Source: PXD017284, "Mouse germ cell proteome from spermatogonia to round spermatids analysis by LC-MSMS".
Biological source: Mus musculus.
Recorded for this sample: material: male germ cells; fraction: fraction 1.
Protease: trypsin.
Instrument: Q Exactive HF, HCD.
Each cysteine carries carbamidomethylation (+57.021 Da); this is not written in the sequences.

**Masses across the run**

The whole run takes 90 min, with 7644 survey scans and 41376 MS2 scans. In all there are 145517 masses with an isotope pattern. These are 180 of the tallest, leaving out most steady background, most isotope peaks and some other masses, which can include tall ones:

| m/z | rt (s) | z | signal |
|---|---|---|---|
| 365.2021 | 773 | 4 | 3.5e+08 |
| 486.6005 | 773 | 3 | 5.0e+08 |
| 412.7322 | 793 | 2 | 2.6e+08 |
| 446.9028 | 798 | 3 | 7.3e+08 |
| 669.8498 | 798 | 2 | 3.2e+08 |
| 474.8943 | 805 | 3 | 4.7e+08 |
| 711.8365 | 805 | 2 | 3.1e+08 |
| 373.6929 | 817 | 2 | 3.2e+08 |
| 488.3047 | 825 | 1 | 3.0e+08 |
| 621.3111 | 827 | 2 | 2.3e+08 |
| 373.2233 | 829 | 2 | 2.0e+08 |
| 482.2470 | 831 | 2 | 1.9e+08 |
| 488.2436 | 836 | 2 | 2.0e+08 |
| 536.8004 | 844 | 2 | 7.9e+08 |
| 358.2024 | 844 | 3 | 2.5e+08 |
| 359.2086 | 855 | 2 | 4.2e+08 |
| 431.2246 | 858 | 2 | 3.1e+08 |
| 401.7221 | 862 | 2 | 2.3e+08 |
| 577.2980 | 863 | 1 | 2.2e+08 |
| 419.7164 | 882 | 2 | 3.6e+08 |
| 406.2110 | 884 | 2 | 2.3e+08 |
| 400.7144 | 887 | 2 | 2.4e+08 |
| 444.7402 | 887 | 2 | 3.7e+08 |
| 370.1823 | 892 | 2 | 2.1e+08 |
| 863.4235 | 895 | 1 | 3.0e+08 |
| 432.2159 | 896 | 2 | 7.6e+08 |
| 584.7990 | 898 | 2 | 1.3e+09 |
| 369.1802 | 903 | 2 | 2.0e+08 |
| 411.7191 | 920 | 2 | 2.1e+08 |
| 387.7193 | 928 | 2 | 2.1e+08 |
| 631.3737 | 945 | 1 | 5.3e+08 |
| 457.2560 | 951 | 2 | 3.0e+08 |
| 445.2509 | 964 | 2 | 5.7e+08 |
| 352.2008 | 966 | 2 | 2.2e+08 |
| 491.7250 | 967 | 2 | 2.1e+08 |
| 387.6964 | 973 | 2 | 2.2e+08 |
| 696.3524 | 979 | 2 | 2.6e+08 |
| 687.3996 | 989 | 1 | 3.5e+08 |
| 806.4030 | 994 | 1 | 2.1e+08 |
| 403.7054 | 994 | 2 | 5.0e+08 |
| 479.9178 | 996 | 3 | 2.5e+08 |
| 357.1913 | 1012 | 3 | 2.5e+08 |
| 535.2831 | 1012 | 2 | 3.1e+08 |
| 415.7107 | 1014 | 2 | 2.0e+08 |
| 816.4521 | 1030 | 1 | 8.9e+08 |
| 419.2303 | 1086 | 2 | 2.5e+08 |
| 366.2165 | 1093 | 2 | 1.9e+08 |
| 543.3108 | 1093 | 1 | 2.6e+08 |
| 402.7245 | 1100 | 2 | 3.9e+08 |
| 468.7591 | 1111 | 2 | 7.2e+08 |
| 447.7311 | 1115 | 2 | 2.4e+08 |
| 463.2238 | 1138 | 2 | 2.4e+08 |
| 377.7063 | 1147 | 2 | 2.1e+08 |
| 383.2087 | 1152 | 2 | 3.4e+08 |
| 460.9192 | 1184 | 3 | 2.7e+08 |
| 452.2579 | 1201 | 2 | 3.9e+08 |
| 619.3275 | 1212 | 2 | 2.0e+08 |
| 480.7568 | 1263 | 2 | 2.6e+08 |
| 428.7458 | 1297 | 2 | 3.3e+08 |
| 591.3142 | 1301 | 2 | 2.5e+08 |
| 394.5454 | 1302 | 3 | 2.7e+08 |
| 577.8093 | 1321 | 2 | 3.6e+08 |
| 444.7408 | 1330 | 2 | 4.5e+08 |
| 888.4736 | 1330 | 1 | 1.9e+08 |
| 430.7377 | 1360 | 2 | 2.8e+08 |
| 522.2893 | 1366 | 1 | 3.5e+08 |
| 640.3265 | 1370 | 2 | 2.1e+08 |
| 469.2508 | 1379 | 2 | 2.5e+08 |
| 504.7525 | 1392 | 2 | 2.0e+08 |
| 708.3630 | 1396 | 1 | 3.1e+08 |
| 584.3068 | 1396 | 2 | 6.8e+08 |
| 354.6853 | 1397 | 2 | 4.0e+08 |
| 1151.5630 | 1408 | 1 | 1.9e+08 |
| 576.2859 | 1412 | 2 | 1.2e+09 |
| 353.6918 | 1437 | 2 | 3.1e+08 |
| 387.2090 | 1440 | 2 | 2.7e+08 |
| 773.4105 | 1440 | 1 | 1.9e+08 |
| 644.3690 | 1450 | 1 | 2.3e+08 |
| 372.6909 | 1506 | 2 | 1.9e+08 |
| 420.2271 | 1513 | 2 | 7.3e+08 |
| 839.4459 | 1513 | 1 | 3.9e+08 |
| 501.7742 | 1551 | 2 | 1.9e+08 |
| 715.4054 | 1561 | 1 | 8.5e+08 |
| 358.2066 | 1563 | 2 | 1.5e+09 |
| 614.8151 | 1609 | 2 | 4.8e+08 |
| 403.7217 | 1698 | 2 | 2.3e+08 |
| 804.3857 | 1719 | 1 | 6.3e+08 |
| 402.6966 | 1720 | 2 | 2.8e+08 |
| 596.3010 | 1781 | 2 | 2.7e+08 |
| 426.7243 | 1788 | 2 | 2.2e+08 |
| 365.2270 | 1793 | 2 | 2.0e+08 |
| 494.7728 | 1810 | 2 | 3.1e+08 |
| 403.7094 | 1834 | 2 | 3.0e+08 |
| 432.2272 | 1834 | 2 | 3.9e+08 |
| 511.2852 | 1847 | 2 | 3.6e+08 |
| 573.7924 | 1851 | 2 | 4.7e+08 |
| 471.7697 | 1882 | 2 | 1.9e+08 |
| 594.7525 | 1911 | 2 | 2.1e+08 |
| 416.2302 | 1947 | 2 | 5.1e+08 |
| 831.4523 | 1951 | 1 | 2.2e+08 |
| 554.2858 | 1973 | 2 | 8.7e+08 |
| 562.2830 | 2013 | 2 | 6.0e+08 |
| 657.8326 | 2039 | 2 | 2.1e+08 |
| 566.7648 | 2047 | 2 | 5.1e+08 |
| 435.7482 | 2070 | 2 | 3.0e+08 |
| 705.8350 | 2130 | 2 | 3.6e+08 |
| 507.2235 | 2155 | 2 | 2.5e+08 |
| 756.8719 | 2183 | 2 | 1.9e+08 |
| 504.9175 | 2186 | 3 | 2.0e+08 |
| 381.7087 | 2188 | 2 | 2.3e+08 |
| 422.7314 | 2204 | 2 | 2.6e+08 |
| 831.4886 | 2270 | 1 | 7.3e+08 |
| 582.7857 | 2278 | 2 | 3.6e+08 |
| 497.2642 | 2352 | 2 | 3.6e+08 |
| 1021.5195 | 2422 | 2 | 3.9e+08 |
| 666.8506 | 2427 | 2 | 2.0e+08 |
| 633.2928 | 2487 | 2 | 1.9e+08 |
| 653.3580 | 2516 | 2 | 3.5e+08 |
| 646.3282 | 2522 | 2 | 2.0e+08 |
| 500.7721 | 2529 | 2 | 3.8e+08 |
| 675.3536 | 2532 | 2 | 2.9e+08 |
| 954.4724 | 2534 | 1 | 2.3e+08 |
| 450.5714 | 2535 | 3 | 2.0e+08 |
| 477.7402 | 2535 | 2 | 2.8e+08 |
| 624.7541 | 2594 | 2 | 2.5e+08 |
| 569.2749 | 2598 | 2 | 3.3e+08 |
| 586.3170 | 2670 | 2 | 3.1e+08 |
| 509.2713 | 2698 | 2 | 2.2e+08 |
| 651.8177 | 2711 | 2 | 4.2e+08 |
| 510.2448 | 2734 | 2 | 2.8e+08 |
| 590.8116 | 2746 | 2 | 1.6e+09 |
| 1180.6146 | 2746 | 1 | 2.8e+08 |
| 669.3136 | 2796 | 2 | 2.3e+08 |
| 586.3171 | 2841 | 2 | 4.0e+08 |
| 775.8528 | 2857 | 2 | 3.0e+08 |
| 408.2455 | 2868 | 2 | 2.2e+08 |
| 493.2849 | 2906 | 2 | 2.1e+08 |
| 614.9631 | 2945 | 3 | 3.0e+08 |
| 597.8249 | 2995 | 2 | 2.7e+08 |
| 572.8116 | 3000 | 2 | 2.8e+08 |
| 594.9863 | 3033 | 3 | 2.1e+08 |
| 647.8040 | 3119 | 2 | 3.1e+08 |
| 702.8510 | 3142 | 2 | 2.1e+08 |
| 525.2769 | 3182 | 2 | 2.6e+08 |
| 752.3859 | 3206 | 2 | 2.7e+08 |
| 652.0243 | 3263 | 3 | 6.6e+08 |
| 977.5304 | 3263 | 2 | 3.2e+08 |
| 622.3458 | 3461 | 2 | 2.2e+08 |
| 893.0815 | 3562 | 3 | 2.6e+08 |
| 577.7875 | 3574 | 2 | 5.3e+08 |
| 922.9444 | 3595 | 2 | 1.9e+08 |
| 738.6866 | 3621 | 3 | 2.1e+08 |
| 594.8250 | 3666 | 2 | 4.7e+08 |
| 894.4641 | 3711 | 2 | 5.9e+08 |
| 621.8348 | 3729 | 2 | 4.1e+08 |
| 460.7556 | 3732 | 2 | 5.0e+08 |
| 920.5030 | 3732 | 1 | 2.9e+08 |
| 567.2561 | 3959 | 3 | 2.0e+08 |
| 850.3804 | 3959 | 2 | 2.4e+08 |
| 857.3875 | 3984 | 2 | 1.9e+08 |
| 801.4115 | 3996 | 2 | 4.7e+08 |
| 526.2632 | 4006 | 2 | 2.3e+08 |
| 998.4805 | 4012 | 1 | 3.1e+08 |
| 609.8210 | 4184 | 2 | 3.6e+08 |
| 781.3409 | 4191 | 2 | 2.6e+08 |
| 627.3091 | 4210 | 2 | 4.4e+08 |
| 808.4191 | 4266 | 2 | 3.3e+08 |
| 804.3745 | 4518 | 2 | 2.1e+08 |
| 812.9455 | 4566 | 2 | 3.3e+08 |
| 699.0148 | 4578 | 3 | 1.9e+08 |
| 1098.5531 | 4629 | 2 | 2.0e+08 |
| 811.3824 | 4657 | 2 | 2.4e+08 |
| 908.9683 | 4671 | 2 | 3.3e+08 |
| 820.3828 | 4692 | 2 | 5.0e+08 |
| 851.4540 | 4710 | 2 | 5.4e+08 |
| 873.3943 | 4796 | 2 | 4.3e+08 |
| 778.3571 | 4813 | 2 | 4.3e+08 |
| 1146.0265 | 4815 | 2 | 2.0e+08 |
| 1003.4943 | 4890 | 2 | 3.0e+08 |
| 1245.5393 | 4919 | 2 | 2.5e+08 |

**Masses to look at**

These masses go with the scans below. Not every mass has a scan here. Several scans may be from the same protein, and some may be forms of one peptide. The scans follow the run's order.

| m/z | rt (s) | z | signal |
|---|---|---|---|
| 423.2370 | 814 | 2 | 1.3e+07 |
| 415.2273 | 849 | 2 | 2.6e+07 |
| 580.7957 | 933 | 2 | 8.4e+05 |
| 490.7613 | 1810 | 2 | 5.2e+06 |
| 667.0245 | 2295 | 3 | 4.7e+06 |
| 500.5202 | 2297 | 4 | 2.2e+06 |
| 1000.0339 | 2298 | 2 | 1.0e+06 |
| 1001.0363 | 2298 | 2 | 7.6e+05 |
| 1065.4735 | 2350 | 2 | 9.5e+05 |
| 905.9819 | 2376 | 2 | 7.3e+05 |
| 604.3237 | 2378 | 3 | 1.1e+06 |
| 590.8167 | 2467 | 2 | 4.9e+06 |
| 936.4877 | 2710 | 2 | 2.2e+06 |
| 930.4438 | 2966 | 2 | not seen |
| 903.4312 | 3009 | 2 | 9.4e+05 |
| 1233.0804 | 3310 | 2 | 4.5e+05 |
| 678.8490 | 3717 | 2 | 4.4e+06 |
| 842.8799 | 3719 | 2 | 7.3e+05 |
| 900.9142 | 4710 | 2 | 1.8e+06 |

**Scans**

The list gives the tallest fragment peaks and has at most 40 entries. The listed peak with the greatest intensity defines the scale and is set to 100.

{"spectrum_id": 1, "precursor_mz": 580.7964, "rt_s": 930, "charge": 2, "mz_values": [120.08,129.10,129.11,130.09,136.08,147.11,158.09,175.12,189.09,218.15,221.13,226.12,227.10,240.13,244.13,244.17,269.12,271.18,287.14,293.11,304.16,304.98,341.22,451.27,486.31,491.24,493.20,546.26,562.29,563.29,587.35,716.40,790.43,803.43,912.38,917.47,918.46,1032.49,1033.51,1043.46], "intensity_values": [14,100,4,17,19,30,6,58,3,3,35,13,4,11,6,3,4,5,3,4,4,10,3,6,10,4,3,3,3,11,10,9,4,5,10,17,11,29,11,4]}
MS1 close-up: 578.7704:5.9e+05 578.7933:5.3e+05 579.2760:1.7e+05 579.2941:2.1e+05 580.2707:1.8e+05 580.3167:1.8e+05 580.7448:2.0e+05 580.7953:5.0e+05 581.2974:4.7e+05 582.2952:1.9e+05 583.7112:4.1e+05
Peak annotations:
y1 175.12
y4 486.31
y5 587.35
y6 716.40
y7 803.43
y8 917.47
y9 1032.49
b2 244.13
y1-17 158.09
b2-18 226.12
b2-17 227.10
imm R 129.11
Peptide: KDNSETPLTR - confident, 99%

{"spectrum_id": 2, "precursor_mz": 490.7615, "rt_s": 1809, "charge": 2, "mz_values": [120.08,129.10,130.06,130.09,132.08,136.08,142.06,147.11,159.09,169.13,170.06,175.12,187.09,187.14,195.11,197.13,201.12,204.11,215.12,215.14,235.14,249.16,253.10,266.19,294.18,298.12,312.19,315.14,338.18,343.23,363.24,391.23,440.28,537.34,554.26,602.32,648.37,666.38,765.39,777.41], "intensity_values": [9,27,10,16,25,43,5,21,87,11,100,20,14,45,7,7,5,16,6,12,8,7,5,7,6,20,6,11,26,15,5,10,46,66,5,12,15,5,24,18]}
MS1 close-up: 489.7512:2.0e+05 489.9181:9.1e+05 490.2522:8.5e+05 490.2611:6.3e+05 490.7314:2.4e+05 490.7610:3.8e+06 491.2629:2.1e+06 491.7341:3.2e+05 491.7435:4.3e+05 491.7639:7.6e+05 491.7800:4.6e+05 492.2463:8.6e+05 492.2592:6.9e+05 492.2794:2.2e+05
Peak annotations:
y1 147.11
y3 343.23
y4 440.28
y5 537.34
y6 666.38
b2 315.14
y1-18 129.10
y1-17 130.09
y6-18 648.37
y7-17 777.41
b2-17 298.12
int PPV 294.18
int PPPV 391.23
imm W 159.09
Peptide: WQEPPPVK - confident, 99%

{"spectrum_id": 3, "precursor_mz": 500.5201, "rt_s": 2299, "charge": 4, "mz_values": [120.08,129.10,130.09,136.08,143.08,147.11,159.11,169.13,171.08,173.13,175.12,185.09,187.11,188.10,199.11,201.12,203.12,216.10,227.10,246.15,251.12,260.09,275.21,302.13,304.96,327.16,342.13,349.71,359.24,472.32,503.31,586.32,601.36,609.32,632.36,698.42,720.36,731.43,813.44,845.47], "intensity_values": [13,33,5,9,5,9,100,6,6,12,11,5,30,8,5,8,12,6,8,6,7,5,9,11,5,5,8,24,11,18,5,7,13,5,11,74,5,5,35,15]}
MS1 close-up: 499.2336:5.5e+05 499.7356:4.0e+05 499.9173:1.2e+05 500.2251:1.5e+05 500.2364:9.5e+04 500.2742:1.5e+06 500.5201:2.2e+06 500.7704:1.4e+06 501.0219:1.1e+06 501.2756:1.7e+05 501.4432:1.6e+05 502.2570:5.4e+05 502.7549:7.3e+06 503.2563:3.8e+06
Peak annotations:
y1 147.11
y2 275.21
y4 503.31
y5 632.36
y6 731.43
y7 845.47
y11^2 609.32
b2 216.10
b5 586.32
y1-18 129.10
y1-17 130.09
a2 188.10
Peptide: NTLKEPVGDSINVEEVKK - fairly confident, 90%
Probably mixed in: SVDPEIIAR, charge 2, m/z 500.27; its peaks: y1 175.12, b2 187.11, y2 246.15, b3 302.13, y3 359.24, y4 472.32, y5 601.36, y6 698.42, y7 813.44

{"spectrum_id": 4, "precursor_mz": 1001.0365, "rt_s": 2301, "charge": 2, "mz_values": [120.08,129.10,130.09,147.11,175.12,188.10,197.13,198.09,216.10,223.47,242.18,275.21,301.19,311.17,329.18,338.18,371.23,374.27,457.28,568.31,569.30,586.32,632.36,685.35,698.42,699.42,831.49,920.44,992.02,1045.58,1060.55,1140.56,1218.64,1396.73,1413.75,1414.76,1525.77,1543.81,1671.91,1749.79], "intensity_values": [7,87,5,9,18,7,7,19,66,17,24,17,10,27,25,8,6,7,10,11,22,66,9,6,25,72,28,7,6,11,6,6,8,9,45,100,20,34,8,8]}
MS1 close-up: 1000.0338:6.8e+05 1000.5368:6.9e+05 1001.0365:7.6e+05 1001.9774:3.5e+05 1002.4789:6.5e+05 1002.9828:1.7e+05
Peak annotations:
y1 147.11
y2 275.21
y3 374.27
y5 632.36
y9 1045.58
y13 1413.75
b2 216.10
b3 329.18
b4 457.28
b5 586.32
y1-18 129.10
y1-17 130.09
y13-17 1396.73
y14-17 1525.77
b2-18 198.09
b3-18 311.17
b5-18 568.31
a2 188.10
a3 301.19
int PV 197.13
int LK 242.18
int LKE 371.23
y13 M+1 1414.76
Peptide: NTLKEPVGDSINVEEVKK at M+2 - confident, 99%

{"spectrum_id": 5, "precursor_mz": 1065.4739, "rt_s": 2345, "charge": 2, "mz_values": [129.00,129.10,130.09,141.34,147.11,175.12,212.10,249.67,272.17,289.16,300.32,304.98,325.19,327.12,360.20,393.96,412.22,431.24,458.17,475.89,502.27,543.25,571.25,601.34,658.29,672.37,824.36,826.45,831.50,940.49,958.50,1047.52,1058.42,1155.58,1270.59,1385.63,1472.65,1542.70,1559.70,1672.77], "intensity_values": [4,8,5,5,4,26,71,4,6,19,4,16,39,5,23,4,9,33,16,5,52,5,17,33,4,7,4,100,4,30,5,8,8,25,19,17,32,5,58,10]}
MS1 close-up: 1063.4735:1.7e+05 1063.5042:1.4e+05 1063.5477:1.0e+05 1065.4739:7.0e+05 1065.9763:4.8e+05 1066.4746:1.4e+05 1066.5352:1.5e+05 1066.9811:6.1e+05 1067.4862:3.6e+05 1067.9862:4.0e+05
Peak annotations:
y1 175.12
y2 289.16
y3 360.20
y4 431.24
y5 502.27
y6 601.34
y7 672.37
y9 826.45
y10 940.49
y12 1155.58
y13 1270.59
y14 1385.63
y15 1472.65
y16 1559.70
y17 1672.77
b4 458.17
b5 571.25
b6 658.29
int PN 212.10
int PNL 325.19
int PNLS 412.22
Peptide: MDPNLSSDDSQNPGAVAAANR - confident, 99%

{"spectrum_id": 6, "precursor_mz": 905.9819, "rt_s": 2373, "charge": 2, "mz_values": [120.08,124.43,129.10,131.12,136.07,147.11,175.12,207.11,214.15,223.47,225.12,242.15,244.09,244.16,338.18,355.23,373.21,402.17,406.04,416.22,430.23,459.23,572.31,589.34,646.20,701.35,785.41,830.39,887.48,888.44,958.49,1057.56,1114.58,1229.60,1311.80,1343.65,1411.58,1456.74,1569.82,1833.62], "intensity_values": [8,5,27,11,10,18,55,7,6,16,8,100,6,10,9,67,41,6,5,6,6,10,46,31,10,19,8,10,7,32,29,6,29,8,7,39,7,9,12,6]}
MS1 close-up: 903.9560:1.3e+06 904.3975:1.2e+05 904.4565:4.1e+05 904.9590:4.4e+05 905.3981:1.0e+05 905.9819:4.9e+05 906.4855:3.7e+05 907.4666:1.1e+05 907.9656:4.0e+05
Peak annotations:
y1 175.12
y5 572.31
y6 701.35
y7 830.39
y8 958.49
y9 1057.56
y10 1114.58
y11 1229.60
y12 1343.65
y13 1456.74
y14 1569.82
y14^2 785.41
b2 242.15
b3 355.23
b2-17 225.12
a2 214.15
Peptide: IQLINDGVKEEPTAQR - confident, 99%

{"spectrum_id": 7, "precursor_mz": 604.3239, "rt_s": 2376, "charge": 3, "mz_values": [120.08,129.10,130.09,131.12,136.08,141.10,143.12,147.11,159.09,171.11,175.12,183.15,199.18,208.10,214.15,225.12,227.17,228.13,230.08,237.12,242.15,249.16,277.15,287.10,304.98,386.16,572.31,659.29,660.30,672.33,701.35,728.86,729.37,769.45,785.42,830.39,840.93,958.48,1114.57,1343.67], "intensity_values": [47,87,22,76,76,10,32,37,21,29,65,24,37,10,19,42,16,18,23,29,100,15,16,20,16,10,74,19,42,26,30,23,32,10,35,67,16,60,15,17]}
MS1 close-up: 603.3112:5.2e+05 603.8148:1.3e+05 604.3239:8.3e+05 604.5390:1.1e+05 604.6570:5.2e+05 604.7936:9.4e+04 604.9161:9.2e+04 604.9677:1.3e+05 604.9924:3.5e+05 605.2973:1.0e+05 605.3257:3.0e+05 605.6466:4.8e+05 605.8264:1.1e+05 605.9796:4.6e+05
The same neutral mass as scan 6, at another charge and at about the same time. Recurring here: that scan's y1, y5, y6, y7, y8, y10, y12 and y14^2.
Peak annotations:
y1 175.12
y5 572.31
y6 701.35
y7 830.39
y8 958.48
y10 1114.57
y12 1343.67
y12^2 672.33
y13^2 728.86
y14^2 785.42
b2 242.15
y15-17^2 840.93
b2-17 225.12
a2 214.15
int LI-28 199.18
int LI 227.17
int IN 228.13
int ND 230.08
int NDG 287.10
int NDGV 386.16
y13^2 M+1 729.37
Peptide: IQLINDGVKEEPTAQR - confident, 99%

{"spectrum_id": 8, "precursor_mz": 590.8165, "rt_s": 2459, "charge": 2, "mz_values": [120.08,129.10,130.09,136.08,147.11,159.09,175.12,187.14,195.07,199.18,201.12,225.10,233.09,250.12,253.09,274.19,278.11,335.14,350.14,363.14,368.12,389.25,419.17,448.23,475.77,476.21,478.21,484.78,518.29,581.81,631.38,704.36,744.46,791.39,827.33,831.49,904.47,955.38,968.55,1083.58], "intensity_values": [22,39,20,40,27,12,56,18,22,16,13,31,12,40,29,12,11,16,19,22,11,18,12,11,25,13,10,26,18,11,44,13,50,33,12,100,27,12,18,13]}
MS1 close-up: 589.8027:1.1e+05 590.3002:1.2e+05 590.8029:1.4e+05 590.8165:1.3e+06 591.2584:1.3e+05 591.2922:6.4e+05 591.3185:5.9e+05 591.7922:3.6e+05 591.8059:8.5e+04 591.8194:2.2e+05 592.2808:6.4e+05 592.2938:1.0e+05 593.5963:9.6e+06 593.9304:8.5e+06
Peak annotations: no assignments
Peptide: no confident match

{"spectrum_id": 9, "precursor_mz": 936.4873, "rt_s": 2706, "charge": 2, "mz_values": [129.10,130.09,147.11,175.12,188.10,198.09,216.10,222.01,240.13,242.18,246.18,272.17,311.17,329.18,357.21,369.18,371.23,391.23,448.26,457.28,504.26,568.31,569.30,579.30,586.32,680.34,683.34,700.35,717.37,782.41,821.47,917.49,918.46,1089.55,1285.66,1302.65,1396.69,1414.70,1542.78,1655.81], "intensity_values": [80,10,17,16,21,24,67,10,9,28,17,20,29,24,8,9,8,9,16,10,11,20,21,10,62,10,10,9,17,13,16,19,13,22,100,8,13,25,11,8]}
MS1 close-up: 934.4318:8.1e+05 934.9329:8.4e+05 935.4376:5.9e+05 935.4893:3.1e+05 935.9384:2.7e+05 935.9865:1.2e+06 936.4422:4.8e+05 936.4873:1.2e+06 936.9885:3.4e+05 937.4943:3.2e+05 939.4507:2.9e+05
Peak annotations:
y1 147.11
y2 246.18
y4 504.26
y6 717.37
y8 917.49
y10 1089.55
y12 1285.66
y13 1414.70
y14 1542.78
b2 216.10
b3 329.18
b4 457.28
b5 586.32
y1-18 129.10
y1-17 130.09
y3-18 357.21
y6-17 700.35
y13-18 1396.69
b2-18 198.09
b3-18 311.17
b5-18 568.31
b5-17 569.30
a2 188.10
int LK 242.18
int PVGD 369.18
int LKE 371.23
Peptide: NTLKEPVGDSINVEEVK at M+1 - confident, 99%

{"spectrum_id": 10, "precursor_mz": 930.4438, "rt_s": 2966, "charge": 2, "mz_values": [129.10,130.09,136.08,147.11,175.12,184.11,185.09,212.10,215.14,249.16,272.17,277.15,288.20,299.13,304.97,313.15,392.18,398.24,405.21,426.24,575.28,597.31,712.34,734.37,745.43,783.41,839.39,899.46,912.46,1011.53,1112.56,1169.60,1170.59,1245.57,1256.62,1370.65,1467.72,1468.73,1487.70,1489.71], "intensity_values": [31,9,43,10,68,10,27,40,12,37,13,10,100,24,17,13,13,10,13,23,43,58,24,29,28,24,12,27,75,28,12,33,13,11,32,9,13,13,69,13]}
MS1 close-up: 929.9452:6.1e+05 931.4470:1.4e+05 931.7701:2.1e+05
Peak annotations:
y1 175.12
y2 288.20
y5 597.31
y6 712.34
y8 912.46
y9 1011.53
y10 1112.56
y11 1169.60
y12 1256.62
y13 1370.65
y14 1467.72
y14^2 734.37
b2 277.15
b3 392.18
b12-17 1245.57
a2 249.16
int PN-28 184.11
int PN 212.10
int PNS 299.13
imm Y 136.08
y14 M+1 1468.73
Peptide: LYDPNSGTVSLDGHDIR at M+1 - confident, 99%

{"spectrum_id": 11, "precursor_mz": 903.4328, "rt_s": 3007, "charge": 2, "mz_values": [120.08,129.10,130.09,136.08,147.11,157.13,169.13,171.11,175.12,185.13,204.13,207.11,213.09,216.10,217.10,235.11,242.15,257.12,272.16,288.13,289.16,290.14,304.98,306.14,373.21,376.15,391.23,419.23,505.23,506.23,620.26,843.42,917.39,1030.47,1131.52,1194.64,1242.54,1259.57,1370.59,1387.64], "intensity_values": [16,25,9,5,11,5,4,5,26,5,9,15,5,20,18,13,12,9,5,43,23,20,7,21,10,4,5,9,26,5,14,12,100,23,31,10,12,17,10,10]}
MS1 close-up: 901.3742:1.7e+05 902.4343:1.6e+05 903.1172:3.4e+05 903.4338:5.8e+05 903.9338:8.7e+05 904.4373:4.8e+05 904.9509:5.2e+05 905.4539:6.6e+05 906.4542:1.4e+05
Peak annotations:
y1 175.12
y2 289.16
y4 505.23
y5 620.26
y8 917.39
y9 1030.47
y10 1131.52
y11 1259.57
y12 1387.64
b2 235.11
b3 306.14
b4 419.23
y11-17 1242.54
b2-18 217.10
b3-18 288.13
a2 207.11
a4 391.23
int AL-28 157.13
int AL 185.13
int LQ 242.15
int QQ 257.12
imm F 120.08
Peptide: FSALQQTLPAEN(deam)TDNR - fairly confident, 90% or FSALQQTLPAENTDN(deam)R - doubtful, 10%

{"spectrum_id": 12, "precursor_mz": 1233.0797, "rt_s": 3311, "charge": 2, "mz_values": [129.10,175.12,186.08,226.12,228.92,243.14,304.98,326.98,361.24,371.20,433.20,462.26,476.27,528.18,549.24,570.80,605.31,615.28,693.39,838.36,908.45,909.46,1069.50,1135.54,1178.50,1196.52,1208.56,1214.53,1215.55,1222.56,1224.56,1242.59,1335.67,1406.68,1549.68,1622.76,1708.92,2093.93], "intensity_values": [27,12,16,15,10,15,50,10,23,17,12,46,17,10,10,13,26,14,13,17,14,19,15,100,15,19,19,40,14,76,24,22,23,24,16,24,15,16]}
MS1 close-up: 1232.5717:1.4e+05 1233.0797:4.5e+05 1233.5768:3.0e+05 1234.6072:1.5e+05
Peak annotations:
y1 175.12
y4 462.26
y7 838.36
y10 1135.54
y11 1222.56
y12 1335.67
y13 1406.68
y15 1622.76
y19 2093.93
b2 243.14
b3 371.20
b5 615.28
b11 1242.59
b2-17 226.12
b11-18 1224.56
Peptide: NKQEDLNSEALSPSITCDLSSR at M+1 - confident, 99%

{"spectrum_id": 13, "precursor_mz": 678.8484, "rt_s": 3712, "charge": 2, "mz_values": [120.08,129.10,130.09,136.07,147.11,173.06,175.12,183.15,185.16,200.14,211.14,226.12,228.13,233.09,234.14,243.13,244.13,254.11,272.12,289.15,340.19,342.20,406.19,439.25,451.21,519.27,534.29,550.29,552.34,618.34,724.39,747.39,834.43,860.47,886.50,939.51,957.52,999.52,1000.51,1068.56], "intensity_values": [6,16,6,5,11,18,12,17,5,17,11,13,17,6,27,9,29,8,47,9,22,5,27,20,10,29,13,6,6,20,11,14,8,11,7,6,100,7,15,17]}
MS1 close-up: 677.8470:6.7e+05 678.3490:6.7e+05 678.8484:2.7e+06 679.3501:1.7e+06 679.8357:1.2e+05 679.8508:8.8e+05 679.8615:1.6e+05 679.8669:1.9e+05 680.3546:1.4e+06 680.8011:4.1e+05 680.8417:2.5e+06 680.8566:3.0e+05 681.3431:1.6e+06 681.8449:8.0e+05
Peak annotations:
y1 147.11
y2 234.14
y4 406.19
y5 519.27
y6 618.34
y7 747.39
y8 860.47
y9 957.52
b2 173.06
b3 272.12
y1-18 129.10
y1-17 130.09
y9-18 939.51
y10-17 1068.56
y10-18^2 534.29
b3-18 254.11
a3 244.13
int PL-28 183.15
int VQ-28 200.14
int PL 211.14
int QP 226.12
int VQ 228.13
int LE 243.13
int PLE 340.19
int LEV 342.20
int PLEV 439.25
int PLEVL 552.34
Peptide: DGVQPLEVLGDSK - confident, 99%

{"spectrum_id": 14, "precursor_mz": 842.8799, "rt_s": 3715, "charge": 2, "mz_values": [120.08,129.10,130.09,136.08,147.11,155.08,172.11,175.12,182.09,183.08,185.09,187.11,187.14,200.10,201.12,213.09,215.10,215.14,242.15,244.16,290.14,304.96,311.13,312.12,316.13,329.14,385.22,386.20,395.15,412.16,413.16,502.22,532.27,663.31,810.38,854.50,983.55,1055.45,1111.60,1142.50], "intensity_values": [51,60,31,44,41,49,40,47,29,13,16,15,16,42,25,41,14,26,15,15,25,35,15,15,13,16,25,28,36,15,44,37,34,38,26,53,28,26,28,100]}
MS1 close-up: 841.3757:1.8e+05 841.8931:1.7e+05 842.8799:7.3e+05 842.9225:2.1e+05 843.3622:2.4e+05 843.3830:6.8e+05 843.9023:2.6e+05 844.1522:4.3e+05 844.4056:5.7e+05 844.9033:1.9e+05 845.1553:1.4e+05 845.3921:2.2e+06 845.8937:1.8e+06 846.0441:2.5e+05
Peak annotations:
y1 147.11
y4 532.27
y5 663.31
y6 810.38
y8 1055.45
y9 1142.50
b2 200.10
b3 329.14
y1-18 129.10
y1-17 130.09
y3-18 385.22
y3-17 386.20
b2-18 182.09
b2-17 183.08
b3-18 311.13
b3-17 312.12
b4-17 413.16
a2 172.11
int TL-28 187.14
int LS 201.12
int TL 215.14
imm F 120.08
Peptide: QAETLSNMFMEQQK - confident, 99%

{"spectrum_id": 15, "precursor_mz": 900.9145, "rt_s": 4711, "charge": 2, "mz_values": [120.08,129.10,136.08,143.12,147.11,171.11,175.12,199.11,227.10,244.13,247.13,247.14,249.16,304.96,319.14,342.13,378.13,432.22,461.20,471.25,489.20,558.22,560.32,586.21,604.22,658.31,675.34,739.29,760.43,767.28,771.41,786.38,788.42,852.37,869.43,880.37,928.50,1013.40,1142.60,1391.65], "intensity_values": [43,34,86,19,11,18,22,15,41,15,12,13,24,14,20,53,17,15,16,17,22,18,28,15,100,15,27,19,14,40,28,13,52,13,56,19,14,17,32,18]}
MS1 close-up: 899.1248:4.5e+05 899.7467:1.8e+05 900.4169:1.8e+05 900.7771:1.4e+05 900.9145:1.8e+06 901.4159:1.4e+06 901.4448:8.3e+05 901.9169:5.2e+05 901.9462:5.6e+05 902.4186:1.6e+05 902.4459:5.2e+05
Peak annotations:
y2 247.13
y8 1013.40
b4 471.25
b6 675.34
b7 788.42
b12 1391.65
b6-17 658.31
b7-17 771.41
a7 760.43
int NFG 319.14
int PED 342.13
int DFD 378.13
int NFGI 432.22
int PEDFD 604.22
int PEDFDY 767.28
imm F 120.08
imm Y 136.08
Peptide: IDKNFGIPEDFDYID - fairly confident, 90%

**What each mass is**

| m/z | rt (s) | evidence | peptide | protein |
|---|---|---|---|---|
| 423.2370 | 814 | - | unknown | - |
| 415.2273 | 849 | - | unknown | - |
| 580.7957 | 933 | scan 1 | KDNSETPLTR | Lad1 |
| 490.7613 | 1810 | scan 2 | WQEPPPVK | Prpf31 |
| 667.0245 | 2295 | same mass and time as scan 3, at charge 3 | NTLKEPVGDSINVEEVKK | Mki67 |
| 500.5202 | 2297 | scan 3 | NTLKEPVGDSINVEEVKK | Mki67 |
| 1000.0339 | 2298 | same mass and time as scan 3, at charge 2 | NTLKEPVGDSINVEEVKK | Mki67 |
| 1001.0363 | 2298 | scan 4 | NTLKEPVGDSINVEEVKK at M+2 | Mki67 |
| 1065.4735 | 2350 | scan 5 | MDPNLSSDDSQNPGAVAAANR | Xlr3a (or a close relative) |
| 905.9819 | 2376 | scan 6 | IQLINDGVKEEPTAQR | Mki67 |
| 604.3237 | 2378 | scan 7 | IQLINDGVKEEPTAQR | Mki67 |
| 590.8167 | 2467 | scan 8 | unknown | - |
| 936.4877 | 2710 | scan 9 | NTLKEPVGDSINVEEVK at M+1 | Mki67 |
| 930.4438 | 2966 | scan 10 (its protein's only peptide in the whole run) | LYDPNSGTVSLDGHDIR at M+1 | Abcb10 (rests on one peptide) |
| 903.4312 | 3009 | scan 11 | FSALQQTLPAEN(deam)TDNR (site uncertain) | Eif4g1 |
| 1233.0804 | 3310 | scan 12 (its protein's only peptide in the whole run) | NKQEDLNSEALSPSITCDLSSR at M+1 | Atf7ip (rests on one peptide) |
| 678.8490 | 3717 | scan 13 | DGVQPLEVLGDSK | Mki67 |
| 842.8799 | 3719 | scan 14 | QAETLSNMFMEQQK | Xlr3a |
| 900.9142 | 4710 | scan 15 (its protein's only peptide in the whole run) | IDKNFGIPEDFDYID | Mnd1 (rests on one peptide) |

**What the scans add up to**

- Scans 3, 4, 6, 7, 9 and 13: 4 peptides of Proliferation marker protein Ki-67 (Mki67, E9PVX6). These scans cover residues 2667-2682, 2691-2708 and 2853-2865 of its 3177 residues.
- Scans 5 and 14: 2 peptides of X-linked lymphocyte-regulated protein 3A (Xlr3a, Q60595). These scans cover residues 18-38 and 138-151 of its 226 residues. 1 of the peptides could also come from a close relative.